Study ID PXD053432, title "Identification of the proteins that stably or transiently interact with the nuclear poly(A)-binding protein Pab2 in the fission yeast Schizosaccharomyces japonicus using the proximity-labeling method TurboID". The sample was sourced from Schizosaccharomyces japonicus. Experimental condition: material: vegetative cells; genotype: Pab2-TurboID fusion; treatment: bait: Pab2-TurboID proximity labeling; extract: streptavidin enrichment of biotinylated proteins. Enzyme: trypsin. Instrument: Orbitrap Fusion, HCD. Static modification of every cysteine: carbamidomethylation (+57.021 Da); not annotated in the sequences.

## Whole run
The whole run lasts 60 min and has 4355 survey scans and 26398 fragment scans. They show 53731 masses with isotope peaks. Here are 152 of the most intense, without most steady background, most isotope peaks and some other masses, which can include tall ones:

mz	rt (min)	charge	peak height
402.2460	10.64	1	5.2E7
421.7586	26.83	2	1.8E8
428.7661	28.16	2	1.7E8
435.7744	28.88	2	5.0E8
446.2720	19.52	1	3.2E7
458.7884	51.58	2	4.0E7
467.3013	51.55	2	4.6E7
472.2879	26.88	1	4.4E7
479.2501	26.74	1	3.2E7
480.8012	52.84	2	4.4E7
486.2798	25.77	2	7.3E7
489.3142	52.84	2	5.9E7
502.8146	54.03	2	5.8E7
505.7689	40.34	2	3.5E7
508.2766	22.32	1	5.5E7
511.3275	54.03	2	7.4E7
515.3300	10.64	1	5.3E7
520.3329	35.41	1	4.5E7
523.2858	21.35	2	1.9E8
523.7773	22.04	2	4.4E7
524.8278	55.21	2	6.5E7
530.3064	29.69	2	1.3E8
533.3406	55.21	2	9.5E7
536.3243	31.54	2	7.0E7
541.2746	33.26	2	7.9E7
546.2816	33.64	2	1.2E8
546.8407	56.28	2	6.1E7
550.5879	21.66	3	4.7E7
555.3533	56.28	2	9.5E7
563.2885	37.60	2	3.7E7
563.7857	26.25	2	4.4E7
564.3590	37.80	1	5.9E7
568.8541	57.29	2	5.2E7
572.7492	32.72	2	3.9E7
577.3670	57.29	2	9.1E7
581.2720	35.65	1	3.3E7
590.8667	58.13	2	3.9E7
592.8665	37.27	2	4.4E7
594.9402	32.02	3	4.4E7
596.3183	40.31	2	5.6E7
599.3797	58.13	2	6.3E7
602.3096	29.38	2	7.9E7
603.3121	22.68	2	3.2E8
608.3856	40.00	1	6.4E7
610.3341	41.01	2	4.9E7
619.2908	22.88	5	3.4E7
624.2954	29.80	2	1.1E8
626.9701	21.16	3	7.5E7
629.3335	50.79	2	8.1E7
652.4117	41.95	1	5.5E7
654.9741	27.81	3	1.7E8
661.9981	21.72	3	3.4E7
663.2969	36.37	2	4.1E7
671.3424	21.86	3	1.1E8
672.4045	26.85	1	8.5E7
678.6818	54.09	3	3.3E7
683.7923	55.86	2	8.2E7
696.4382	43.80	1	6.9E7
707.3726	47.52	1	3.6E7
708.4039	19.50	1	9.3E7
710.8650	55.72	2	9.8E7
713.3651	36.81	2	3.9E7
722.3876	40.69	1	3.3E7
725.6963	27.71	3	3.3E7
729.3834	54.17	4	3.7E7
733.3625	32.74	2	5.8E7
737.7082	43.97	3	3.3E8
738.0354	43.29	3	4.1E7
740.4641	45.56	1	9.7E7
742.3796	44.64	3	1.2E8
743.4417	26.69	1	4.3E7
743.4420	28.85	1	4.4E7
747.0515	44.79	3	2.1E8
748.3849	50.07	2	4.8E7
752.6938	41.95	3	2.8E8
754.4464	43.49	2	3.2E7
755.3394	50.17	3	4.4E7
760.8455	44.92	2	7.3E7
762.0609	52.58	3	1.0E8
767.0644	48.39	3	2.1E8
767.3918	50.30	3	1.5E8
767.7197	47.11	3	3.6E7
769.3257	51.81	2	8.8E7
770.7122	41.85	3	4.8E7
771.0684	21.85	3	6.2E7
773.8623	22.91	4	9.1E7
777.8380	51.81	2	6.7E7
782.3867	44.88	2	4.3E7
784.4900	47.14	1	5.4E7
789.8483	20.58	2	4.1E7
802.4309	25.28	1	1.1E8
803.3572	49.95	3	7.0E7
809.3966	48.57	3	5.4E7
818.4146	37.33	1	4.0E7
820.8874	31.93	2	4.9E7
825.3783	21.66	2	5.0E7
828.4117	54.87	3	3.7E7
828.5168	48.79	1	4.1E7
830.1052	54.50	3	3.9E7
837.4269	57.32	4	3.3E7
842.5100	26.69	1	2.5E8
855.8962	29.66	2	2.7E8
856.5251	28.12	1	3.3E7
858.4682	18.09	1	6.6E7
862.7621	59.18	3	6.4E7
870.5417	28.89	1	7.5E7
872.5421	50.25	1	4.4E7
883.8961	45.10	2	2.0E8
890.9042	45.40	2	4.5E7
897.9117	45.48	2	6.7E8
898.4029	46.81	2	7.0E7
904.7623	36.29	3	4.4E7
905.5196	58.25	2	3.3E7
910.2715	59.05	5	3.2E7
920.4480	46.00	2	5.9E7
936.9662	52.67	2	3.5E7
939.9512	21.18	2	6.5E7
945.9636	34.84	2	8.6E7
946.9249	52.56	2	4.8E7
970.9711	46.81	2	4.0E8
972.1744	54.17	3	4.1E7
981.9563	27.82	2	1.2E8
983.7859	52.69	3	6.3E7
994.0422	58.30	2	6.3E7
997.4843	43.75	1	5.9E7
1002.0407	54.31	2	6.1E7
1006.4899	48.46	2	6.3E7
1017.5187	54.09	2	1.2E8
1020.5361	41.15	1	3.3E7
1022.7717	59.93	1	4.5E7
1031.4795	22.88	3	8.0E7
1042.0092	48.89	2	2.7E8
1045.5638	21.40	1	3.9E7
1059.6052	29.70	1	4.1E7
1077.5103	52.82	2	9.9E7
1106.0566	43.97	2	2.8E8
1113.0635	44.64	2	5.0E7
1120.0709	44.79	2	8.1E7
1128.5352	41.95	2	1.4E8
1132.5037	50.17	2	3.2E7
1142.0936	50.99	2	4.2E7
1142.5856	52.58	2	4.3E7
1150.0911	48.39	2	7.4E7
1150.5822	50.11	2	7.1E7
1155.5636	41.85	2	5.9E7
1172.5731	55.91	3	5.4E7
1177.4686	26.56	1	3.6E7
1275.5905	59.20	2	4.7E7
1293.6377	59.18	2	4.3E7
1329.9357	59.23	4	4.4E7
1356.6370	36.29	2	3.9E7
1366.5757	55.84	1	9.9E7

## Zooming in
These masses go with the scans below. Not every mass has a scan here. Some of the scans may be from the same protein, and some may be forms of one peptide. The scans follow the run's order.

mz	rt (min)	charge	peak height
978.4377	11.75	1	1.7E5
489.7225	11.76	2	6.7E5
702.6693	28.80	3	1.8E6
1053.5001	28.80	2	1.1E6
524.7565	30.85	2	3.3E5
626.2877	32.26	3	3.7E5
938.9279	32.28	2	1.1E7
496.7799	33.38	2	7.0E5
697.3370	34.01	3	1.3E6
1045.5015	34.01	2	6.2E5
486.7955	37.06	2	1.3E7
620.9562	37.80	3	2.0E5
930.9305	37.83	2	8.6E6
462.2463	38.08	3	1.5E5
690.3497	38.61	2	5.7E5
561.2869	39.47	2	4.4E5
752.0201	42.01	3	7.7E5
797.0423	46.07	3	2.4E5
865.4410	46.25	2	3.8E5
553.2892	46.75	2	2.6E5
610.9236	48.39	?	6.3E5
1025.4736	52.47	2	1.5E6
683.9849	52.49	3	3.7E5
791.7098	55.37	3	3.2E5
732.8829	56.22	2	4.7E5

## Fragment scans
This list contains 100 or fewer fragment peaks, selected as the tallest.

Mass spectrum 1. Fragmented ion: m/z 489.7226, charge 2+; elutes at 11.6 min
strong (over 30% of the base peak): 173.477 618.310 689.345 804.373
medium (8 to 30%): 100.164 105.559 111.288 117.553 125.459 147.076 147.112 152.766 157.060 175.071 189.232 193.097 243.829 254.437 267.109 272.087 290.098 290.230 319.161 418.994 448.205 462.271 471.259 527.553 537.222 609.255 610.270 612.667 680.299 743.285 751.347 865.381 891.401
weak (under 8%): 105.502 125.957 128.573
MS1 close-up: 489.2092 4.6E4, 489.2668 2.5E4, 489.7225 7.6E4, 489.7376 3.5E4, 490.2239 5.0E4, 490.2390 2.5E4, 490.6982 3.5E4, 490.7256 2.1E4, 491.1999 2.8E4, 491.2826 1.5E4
Best hit: SSDAGLEGDK (very high)
Labelled peaks: 147.076 -> a2; 147.112 -> y1; 157.060 -> b2-H2O; 175.071 -> b2; 272.087 -> b3-H2O; 290.098 -> b3; 319.161 -> y3; 448.205 -> y4; 618.310 -> y6; 689.345 -> y7; 804.373 -> y8; 891.401 -> y9

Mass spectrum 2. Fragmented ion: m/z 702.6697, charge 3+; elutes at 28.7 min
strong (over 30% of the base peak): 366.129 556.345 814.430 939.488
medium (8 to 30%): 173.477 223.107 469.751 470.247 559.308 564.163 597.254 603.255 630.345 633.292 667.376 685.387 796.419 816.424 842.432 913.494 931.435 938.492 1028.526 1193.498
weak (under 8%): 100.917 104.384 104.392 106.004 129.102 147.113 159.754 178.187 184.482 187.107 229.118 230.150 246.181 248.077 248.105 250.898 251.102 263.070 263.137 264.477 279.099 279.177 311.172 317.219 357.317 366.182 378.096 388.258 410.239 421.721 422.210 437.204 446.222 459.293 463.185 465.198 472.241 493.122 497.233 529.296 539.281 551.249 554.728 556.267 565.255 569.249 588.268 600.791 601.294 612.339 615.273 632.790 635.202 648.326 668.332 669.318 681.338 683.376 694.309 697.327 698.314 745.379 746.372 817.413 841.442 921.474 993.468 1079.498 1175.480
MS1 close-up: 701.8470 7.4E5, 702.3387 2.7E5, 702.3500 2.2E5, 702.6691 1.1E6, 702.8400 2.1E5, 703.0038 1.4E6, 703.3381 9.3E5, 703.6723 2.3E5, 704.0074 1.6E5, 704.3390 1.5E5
Best hit: TKTDLAADDM[+15.9949]DVEEPAAAVK (very high)
Labelled peaks: 129.102 -> y1-H2O; 147.113 -> y1; 229.118 -> DL internal; 230.150 -> b2; 246.181 -> y2; 263.070 -> DM[+15.9949] internal; 311.172 -> PAAA internal; 317.219 -> y3; 378.096 -> DDM[+15.9949] internal; 388.258 -> y4; 410.239 -> PAAAV internal; 446.222 -> b4; 459.293 -> y5; 493.122 -> DDM[+15.9949]D internal; 556.345 -> y6; 559.308 -> b5; 597.254 -> b11++; 612.339 -> b6-H2O; 630.345 -> b6; 667.376 -> y7-H2O; 681.338 -> precursor-CH4SO+++; 683.376 -> b7-H2O; 685.387 -> y7; 694.309 -> y13-H2O++; 796.419 -> y8-H2O; 814.430 -> y8; 913.494 -> y9; 931.435 -> b9; 1028.526 -> y10; 1175.480 -> b11-H2O; 1193.498 -> b11
Probably mixed in: SYDVPPPNGESLK (2+, m/z 701.85): 251.102 -> b2; 366.129 -> b3; 465.198 -> b4; 841.442 -> y8; 938.492 -> y9

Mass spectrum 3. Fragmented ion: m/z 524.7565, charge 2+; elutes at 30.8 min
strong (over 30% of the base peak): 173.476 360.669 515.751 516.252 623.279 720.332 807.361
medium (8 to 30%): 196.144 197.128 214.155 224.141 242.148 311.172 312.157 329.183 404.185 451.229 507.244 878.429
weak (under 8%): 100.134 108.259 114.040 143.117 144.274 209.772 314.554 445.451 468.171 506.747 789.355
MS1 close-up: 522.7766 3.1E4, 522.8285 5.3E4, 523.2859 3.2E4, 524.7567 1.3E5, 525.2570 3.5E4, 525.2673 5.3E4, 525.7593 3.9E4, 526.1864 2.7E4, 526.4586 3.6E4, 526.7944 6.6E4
Best hit: QLSPGDFER (very high)
Labelled peaks: 214.155 -> a2; 224.141 -> b2-H2O; 242.148 -> b2; 311.172 -> b3-H2O; 312.157 -> b3-NH3; 329.183 -> b3; 360.669 -> y6++; 404.185 -> y7++; 451.229 -> y3; 515.751 -> precursor-H2O++; 516.252 -> precursor-H2O++ 13C; 623.279 -> y5; 720.332 -> y6; 789.355 -> y7-H2O; 807.361 -> y7

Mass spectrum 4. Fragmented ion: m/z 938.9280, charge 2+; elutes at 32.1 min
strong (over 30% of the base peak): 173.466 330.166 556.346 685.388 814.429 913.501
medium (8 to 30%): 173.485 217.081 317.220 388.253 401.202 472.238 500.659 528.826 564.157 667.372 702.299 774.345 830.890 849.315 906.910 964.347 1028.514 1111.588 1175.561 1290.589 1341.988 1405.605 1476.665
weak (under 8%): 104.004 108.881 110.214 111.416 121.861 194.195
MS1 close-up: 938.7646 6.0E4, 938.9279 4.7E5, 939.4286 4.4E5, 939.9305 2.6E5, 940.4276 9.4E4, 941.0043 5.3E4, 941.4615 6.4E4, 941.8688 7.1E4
Against scan 2, this peptide measures about 229.15 Da lighter. The peaks in common include scan 2's y3, y4, y6, y7, y8, y9 and y10. Moved by the same mass: that scan's b4 to 217.081 (b2 here), b5 to 330.166 (b3 here), b6 to 401.202 (b4 here), b9 to 702.299 (b7 here), b11 to 964.347 (b9 here).
Best hit: TDLAADDM[+15.9949]DVEEPAAAVK (very high)
Labelled peaks: 217.081 -> b2; 317.220 -> y3; 330.166 -> b3; 388.253 -> y4; 401.202 -> b4; 472.238 -> b5; 556.346 -> y6; 667.372 -> y7-H2O; 685.388 -> y7; 702.299 -> b7; 774.345 -> y15++; 814.429 -> y8; 830.890 -> y16++; 849.315 -> b8; 913.501 -> y9; 964.347 -> b9; 1028.514 -> y10; 1175.561 -> y11; 1290.589 -> y12; 1405.605 -> y13; 1476.665 -> y14

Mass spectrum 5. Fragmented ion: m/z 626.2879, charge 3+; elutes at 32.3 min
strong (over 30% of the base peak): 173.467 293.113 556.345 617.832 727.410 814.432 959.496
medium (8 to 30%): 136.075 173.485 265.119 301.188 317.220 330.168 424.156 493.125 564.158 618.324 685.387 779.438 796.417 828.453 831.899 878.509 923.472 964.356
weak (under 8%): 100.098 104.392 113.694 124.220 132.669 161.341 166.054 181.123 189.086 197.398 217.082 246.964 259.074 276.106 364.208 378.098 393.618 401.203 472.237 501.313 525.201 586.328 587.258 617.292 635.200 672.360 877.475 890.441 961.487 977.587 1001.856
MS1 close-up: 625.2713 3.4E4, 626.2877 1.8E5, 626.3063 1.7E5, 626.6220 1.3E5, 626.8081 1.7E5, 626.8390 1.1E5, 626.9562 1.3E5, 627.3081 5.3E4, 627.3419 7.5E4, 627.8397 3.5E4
Same neutral mass as scan 4, in a different charge state and at about the same time. Recurring here: that scan's b3, b4, b5, b9, y3, y6, y7 and y8.
Best hit: TDLAADDM[+15.9949]DVEEPAAAVK (very high)
Labelled peaks: 189.086 -> a2; 217.082 -> b2; 317.220 -> y3; 330.168 -> b3; 378.098 -> DDM[+15.9949] internal; 401.203 -> b4; 472.237 -> b5; 493.125 -> DDM[+15.9949]D internal; 556.345 -> y6; 685.387 -> y7; 796.417 -> y8-H2O; 814.432 -> y8; 964.356 -> b9

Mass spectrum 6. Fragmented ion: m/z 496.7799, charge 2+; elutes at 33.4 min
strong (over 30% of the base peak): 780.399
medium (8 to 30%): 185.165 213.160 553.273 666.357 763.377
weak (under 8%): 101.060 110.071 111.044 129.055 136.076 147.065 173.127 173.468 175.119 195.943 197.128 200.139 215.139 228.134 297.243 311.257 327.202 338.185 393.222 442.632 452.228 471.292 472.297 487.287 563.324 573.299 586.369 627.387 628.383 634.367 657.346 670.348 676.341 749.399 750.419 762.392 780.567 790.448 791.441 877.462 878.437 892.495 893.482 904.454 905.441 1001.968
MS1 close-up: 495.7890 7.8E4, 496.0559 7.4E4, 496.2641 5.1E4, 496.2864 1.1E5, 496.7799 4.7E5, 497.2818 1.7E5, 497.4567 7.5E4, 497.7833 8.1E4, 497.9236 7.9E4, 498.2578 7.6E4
Best hit: VINLTNYR (very high)
Labelled peaks: 136.076 -> imm. Y; 175.119 -> y1; 185.165 -> a2; 197.128 -> LT-H2O internal; 200.139 -> IN-CO internal; 213.160 -> b2; 215.139 -> LT internal; 228.134 -> IN internal; 327.202 -> b3; 338.185 -> y2; 452.228 -> y3; 553.273 -> y4; 666.357 -> y5; 762.392 -> y6-H2O; 763.377 -> y6-NH3; 780.399 -> y6; 893.482 -> y7

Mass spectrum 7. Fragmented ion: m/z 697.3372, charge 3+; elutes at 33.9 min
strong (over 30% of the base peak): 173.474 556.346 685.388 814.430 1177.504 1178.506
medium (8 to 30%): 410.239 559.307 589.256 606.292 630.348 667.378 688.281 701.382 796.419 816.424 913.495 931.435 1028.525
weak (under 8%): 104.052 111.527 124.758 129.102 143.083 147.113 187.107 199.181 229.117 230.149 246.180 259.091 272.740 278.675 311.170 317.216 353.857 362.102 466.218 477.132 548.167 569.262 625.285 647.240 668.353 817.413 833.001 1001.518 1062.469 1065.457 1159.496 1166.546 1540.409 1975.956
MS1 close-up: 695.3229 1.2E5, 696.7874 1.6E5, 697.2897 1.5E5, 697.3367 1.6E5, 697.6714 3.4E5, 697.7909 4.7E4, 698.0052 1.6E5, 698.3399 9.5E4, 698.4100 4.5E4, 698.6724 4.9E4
Compared with scan 2, this peptide measures about 16.00 Da lighter. The peaks in common include that scan's y1, y2, y3, y6, y7, y8, y9 and y10. Moved by the same mass, divided by the ion's charge: that scan's b11 to 1177.504, b11++ to 589.256.
Best hit: TKTDLAADDMDVEEPAAAVK (very high)
Labelled peaks: 104.052 -> imm. M; 129.102 -> y1-H2O; 143.083 -> AA internal; 147.113 -> y1; 229.117 -> DL internal; 230.149 -> b2; 246.180 -> y2; 259.091 -> EE internal; 278.675 -> y6++; 311.170 -> PAAA internal; 317.216 -> y3; 362.102 -> DDM internal; 410.239 -> PAAAV internal; 466.218 -> b9++; 477.132 -> DDMD internal; 556.346 -> y6; 559.307 -> b5; 589.256 -> b11++; 630.348 -> b6; 667.378 -> y7-H2O; 668.353 -> y7-NH3; 685.388 -> y7; 701.382 -> b7; 796.419 -> y8-H2O; 814.430 -> y8; 913.495 -> y9; 931.435 -> b9; 1028.525 -> y10; 1062.469 -> b10; 1159.496 -> b11-H2O; 1177.504 -> b11; 1178.506 -> b11 13C

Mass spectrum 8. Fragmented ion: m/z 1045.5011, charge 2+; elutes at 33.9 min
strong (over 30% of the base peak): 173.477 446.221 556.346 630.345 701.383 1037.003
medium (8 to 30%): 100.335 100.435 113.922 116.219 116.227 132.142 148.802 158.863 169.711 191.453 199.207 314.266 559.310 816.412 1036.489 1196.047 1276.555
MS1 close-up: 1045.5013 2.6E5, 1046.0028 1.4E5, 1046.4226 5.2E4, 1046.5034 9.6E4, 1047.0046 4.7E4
The same neutral mass as scan 7, in a different charge state and at about the same time. Shared peaks include that scan's b5, b6, b7 and y6.
Best hit: TKTDLAADDMDVEEPAAAVK (high)
Labelled peaks: 446.221 -> b4; 556.346 -> y6; 559.310 -> b5; 630.345 -> b6; 701.383 -> b7; 816.412 -> b8; 1036.489 -> precursor-H2O++; 1037.003 -> precursor-NH3++; 1276.555 -> b12

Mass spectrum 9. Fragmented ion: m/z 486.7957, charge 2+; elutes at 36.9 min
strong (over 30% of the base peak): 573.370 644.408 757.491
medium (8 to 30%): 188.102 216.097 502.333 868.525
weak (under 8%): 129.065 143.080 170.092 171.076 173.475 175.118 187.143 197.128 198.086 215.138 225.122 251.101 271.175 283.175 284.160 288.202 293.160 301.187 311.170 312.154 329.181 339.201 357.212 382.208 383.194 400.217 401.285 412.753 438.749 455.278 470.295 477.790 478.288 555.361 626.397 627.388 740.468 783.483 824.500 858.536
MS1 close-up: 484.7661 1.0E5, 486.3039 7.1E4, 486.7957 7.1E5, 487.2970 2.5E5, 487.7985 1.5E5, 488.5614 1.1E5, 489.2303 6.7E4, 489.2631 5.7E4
Best hit: unidentified

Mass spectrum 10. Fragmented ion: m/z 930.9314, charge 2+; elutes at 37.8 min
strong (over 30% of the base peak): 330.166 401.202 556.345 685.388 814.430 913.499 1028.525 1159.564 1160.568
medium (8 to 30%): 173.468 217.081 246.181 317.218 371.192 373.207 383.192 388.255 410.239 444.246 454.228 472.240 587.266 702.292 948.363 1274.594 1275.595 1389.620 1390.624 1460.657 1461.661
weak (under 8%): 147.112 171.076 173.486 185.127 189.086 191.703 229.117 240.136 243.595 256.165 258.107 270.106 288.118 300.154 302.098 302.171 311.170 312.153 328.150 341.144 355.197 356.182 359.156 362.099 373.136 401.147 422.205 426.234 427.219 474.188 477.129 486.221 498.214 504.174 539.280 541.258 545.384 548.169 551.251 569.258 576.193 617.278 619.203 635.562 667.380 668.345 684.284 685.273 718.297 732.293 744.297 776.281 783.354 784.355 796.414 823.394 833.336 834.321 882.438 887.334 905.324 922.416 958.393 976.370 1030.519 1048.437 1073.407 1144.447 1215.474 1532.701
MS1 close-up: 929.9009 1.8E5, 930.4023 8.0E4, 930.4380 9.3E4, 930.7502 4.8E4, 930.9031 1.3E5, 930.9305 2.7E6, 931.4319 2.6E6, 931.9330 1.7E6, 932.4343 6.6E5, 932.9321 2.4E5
Compared with scan 4, this peptide measures about 15.99 Da lighter. Recurring here: that scan's b7, y3, y4, y6, y7, y8, y9 and y10. Moved by the same mass: that scan's b8 to 833.336, b9 to 948.363, y11 to 1159.564, y12 to 1274.594, y13 to 1389.620.
Best hit: TDLAADDMDVEEPAAAVK (very high)
Labelled peaks: 147.112 -> y1; 185.127 -> LA internal; 189.086 -> a2; 217.081 -> b2; 229.117 -> DL internal; 240.136 -> PAA internal; 246.181 -> y2; 256.165 -> LAA internal; 258.107 -> AAD internal; 300.154 -> DLA internal; 302.098 -> ADD internal; 302.171 -> a3; 311.170 -> PAAA internal; 312.153 -> b3-H2O; 317.218 -> y3; 330.166 -> b3; 362.099 -> DDM internal; 371.192 -> DLAA internal; 373.136 -> AADD internal; 373.207 -> a4; 383.192 -> b4-H2O; 388.255 -> y4; 401.202 -> b4; 410.239 -> PAAAV internal; 444.246 -> a5; 454.228 -> b5-H2O; 472.240 -> b5; 477.129 -> DDMD internal; 556.345 -> y6; 569.258 -> b6-H2O; 587.266 -> b6; 667.380 -> y7-H2O; 684.284 -> b7-H2O; 685.388 -> y7; 702.292 -> b7; 796.414 -> y8-H2O; 814.430 -> y8; 833.336 -> b8; 913.499 -> y9; 922.416 -> precursor-NH3++; 948.363 -> b9; 1028.525 -> y10; 1159.564 -> y11; 1160.568 -> y11 13C; 1274.594 -> y12; 1275.595 -> y12 13C; 1389.620 -> y13; 1390.624 -> y13 13C; 1460.657 -> y14; 1461.661 -> y14 13C

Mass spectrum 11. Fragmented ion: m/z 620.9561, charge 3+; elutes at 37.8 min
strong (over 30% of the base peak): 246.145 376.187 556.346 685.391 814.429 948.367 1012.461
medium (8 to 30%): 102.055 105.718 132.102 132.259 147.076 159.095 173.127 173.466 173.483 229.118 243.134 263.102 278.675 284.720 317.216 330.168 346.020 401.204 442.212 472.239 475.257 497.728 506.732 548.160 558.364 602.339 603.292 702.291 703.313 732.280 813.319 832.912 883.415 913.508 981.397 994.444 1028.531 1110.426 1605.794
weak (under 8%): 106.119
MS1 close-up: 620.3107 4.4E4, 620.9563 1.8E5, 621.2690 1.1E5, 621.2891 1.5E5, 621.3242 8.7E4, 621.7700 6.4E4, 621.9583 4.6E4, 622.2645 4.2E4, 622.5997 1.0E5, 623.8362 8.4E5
The same neutral mass as scan 10, in a different charge state and at about the same time. Recurring here: that scan's b7, b9, y3, y6, y7, y8, y9 and y10.
Best hit: TDLAADDMDVEEPAAAVK (very high)
Labelled peaks: 102.055 -> imm. E; 278.675 -> y6++; 317.216 -> y3; 330.168 -> b3; 401.204 -> b4; 472.239 -> b5; 556.346 -> y6; 685.391 -> y7; 702.291 -> b7; 814.429 -> y8; 913.508 -> y9; 948.367 -> b9; 1028.531 -> y10

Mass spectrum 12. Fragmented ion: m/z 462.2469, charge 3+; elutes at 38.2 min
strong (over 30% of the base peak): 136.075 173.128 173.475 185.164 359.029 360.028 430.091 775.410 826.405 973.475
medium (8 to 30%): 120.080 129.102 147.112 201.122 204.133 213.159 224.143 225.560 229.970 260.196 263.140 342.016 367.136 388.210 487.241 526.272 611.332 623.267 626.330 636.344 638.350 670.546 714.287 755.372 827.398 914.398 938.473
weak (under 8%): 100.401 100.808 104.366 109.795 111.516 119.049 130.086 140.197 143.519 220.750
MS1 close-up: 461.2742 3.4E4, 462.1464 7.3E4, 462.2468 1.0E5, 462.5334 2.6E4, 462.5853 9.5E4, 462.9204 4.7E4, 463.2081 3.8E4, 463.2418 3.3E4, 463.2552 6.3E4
Best hit: YGIIYHSSFIGK (very high)
Labelled peaks: 120.080 -> imm. F; 129.102 -> y1-H2O; 130.086 -> y1-NH3; 136.075 -> imm. Y; 147.112 -> y1; 204.133 -> y2; 388.210 -> y7++; 611.332 -> y11++; 638.350 -> y6; 775.410 -> y7; 938.473 -> y8

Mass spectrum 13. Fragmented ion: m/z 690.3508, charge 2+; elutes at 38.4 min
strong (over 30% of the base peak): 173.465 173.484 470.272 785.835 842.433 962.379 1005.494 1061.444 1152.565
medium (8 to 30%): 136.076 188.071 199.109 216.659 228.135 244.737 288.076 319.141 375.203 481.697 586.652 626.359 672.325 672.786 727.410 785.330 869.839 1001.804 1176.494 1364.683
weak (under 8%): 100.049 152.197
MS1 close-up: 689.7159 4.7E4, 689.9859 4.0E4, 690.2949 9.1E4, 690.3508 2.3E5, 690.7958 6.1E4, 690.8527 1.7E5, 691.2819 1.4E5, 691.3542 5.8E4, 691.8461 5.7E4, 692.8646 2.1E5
Best hit: LNFYDTGVPPTR (very high)
Labelled peaks: 136.076 -> imm. Y; 199.109 -> PT internal; 228.135 -> b2; 375.203 -> b3; 470.272 -> y4; 626.359 -> y6; 727.410 -> y7; 842.433 -> y8; 1005.494 -> y9; 1152.565 -> y10

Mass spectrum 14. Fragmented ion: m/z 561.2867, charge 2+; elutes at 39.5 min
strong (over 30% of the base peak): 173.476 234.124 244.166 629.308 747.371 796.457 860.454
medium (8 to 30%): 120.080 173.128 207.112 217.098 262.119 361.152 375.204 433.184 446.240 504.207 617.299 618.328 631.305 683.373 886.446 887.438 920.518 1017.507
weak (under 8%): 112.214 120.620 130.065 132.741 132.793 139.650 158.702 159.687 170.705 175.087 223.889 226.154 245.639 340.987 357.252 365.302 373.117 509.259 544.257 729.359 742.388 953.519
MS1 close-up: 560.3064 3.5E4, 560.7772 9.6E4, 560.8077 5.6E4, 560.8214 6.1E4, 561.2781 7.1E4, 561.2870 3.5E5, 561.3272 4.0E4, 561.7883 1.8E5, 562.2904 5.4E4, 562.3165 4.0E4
Best hit: NFLEM[+15.9949]NLPK (very high)
Labelled peaks: 120.080 -> imm. F; 226.154 -> y2-H2O; 234.124 -> a2; 244.166 -> y2; 262.119 -> b2; 357.252 -> y3; 375.204 -> b3; 618.328 -> y5; 683.373 -> y6-CH4SO; 729.359 -> y6-H2O; 747.371 -> y6; 796.457 -> y7-CH4SO; 860.454 -> y7

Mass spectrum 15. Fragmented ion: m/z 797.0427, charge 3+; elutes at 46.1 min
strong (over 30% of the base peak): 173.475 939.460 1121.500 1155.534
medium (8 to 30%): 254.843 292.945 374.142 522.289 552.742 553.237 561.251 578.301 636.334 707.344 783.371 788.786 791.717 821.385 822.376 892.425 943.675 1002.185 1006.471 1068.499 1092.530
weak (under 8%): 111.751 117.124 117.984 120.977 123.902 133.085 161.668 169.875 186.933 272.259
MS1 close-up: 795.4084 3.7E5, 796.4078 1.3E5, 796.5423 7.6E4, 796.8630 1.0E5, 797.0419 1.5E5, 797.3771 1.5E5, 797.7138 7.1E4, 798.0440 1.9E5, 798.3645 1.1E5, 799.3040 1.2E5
Best hit: NAAHALENANDISEGVM[+15.9949]NDFLK (very high)
Labelled peaks: 522.289 -> y4; 552.742 -> b11-NH3++; 561.251 -> b11++; 578.301 -> b6; 636.334 -> y5; 707.344 -> b7; 783.371 -> y6; 821.385 -> b8; 892.425 -> b9; 939.460 -> y8; 1006.471 -> b10; 1068.499 -> y9; 1121.500 -> b11; 1155.534 -> y10

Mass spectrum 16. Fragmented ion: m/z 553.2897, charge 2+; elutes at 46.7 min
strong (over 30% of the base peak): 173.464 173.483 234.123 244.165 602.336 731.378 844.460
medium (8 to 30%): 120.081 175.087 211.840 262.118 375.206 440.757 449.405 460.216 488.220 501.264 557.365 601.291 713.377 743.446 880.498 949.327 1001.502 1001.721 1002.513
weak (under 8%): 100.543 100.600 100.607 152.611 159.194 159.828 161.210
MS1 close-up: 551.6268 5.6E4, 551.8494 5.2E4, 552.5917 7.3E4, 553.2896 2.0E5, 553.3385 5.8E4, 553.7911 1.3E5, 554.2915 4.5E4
Compared with scan 14, the neutral mass is about 15.99 Da lighter. Recurring here: scan 14's b2, b3 and y2. Shifted by that mass: scan 14's y5 to 602.336, y6 to 731.378, y7 to 844.460.
Best hit: NFLEMNLPK (very high)
Labelled peaks: 120.081 -> imm. F; 234.123 -> a2; 244.165 -> y2; 262.118 -> b2; 375.206 -> b3; 488.220 -> LEMN internal; 602.336 -> y5; 713.377 -> y6-H2O; 731.378 -> y6; 844.460 -> y7

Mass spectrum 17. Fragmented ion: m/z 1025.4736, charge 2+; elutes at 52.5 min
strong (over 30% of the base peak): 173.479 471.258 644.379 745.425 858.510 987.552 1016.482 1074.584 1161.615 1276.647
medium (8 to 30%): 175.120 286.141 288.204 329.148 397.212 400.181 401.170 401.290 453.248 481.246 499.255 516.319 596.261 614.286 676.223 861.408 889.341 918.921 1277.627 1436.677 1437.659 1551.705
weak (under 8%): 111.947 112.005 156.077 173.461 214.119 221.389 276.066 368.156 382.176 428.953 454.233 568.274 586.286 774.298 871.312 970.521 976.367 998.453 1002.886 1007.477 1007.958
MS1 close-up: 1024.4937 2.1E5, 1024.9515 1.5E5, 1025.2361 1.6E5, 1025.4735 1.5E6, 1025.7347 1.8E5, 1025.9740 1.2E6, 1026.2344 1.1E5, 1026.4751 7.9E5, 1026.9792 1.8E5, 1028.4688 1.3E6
Best hit: GGVDGLDCDSSELTQDLLR (very high)
Labelled peaks: 175.120 -> y1; 214.119 -> b3; 276.066 -> DC internal; 286.141 -> DGL internal; 288.204 -> y2; 329.148 -> b4; 368.156 -> b5-H2O; 401.170 -> DGLD internal; 401.290 -> y3; 471.258 -> a6; 481.246 -> b6-H2O; 499.255 -> b6; 516.319 -> y4; 586.286 -> a7; 614.286 -> b7; 644.379 -> y5; 745.425 -> y6; 858.510 -> y7; 861.408 -> y15++; 889.341 -> b9; 918.921 -> y16++; 970.521 -> y8-NH3; 976.367 -> b10; 987.552 -> y8; 1016.482 -> precursor-H2O++; 1074.584 -> y9; 1161.615 -> y10; 1276.647 -> y11; 1436.677 -> y12; 1551.705 -> y13

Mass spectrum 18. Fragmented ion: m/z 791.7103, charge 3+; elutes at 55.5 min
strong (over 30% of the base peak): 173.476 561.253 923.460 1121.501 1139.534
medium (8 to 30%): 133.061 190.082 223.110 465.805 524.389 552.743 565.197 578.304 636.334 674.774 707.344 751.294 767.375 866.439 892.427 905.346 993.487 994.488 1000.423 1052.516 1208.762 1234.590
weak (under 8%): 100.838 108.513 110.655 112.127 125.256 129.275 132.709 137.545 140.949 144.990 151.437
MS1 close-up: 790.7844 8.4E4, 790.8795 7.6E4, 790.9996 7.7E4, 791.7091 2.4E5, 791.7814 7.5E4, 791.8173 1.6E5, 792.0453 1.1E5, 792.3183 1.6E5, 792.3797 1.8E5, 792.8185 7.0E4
Compared with scan 15, the neutral mass is about 16.00 Da lighter. Shared peaks include that scan's b6, b7, b9, b11, b11++ and y5. Moved by the same mass: scan 15's y6 to 767.375, y8 to 923.460, y9 to 1052.516, y10 to 1139.534.
Best hit: NAAHALENANDISEGVMNDFLK (high)
Labelled peaks: 552.743 -> b11-NH3++; 561.253 -> b11++; 578.304 -> b6; 636.334 -> y5; 707.344 -> b7; 767.375 -> y6; 866.439 -> y7; 892.427 -> b9; 923.460 -> y8; 1052.516 -> y9; 1121.501 -> b11; 1139.534 -> y10; 1234.590 -> b12

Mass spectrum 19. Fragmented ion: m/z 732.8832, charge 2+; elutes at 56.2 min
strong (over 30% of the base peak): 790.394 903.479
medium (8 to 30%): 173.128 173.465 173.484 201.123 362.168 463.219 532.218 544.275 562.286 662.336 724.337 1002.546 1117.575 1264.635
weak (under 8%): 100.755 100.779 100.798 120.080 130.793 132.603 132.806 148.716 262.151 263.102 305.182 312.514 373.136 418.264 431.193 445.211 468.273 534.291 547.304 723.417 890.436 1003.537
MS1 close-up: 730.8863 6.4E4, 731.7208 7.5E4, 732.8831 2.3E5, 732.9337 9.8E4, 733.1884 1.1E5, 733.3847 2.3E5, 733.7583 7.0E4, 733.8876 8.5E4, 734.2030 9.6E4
Best hit: SLFDVLGADEIASK (very high)
Labelled peaks: 120.080 -> imm. F; 173.128 -> a2; 201.123 -> b2; 263.102 -> FD internal; 305.182 -> y3; 362.168 -> FDV internal; 373.136 -> GADE internal; 418.264 -> y4; 445.211 -> b4-H2O; 463.219 -> b4; 534.291 -> a5; 544.275 -> b5-H2O; 547.304 -> y5; 562.286 -> b5; 662.336 -> y6; 790.394 -> y8; 903.479 -> y9; 1002.546 -> y10; 1117.575 -> y11; 1264.635 -> y12

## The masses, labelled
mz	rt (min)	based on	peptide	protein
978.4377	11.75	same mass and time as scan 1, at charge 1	SSDAGLEGDK	nop56
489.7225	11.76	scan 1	SSDAGLEGDK	nop56
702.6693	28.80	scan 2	TKTDLAADDM[+15.9949]DVEEPAAAVK	nop56
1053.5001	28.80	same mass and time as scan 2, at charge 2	TKTDLAADDM[+15.9949]DVEEPAAAVK	nop56
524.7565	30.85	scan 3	QLSPGDFER	nop56
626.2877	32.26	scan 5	TDLAADDM[+15.9949]DVEEPAAAVK	nop56
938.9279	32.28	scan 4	TDLAADDM[+15.9949]DVEEPAAAVK	nop56
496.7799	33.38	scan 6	VINLTNYR	nop56
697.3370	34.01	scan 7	TKTDLAADDMDVEEPAAAVK	nop56
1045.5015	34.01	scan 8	TKTDLAADDMDVEEPAAAVK	nop56
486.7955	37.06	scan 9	unassigned	-
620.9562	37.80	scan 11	TDLAADDMDVEEPAAAVK	nop56
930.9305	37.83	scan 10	TDLAADDMDVEEPAAAVK	nop56
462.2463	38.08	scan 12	YGIIYHSSFIGK	nop56
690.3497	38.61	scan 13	LNFYDTGVPPTR	nop56
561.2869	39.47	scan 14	NFLEM[+15.9949]NLPK	nop56
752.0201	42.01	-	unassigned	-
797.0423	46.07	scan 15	NAAHALENANDISEGVM[+15.9949]NDFLK	nop56
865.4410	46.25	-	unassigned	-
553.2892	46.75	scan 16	NFLEMNLPK	nop56
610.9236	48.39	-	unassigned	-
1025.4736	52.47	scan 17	GGVDGLDCDSSELTQDLLR	nop56
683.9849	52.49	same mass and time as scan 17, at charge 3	GGVDGLDCDSSELTQDLLR	nop56
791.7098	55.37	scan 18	NAAHALENANDISEGVMNDFLK	nop56
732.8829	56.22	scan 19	SLFDVLGADEIASK	nop56

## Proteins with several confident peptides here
- Scans 1, 2, 3, 4, 5, 6, 7, 8, 10, 11, 12, 13, 14, 15, 16, 17, 18 and 19: 11 peptides of Nucleolar protein 56 (nop56, B6K2A9). These scans cover residues 14-27, 55-85, 107-125, 137-145, 274-281, 351-362, 408-419, 431-450 and 474-483 of its 495 residues.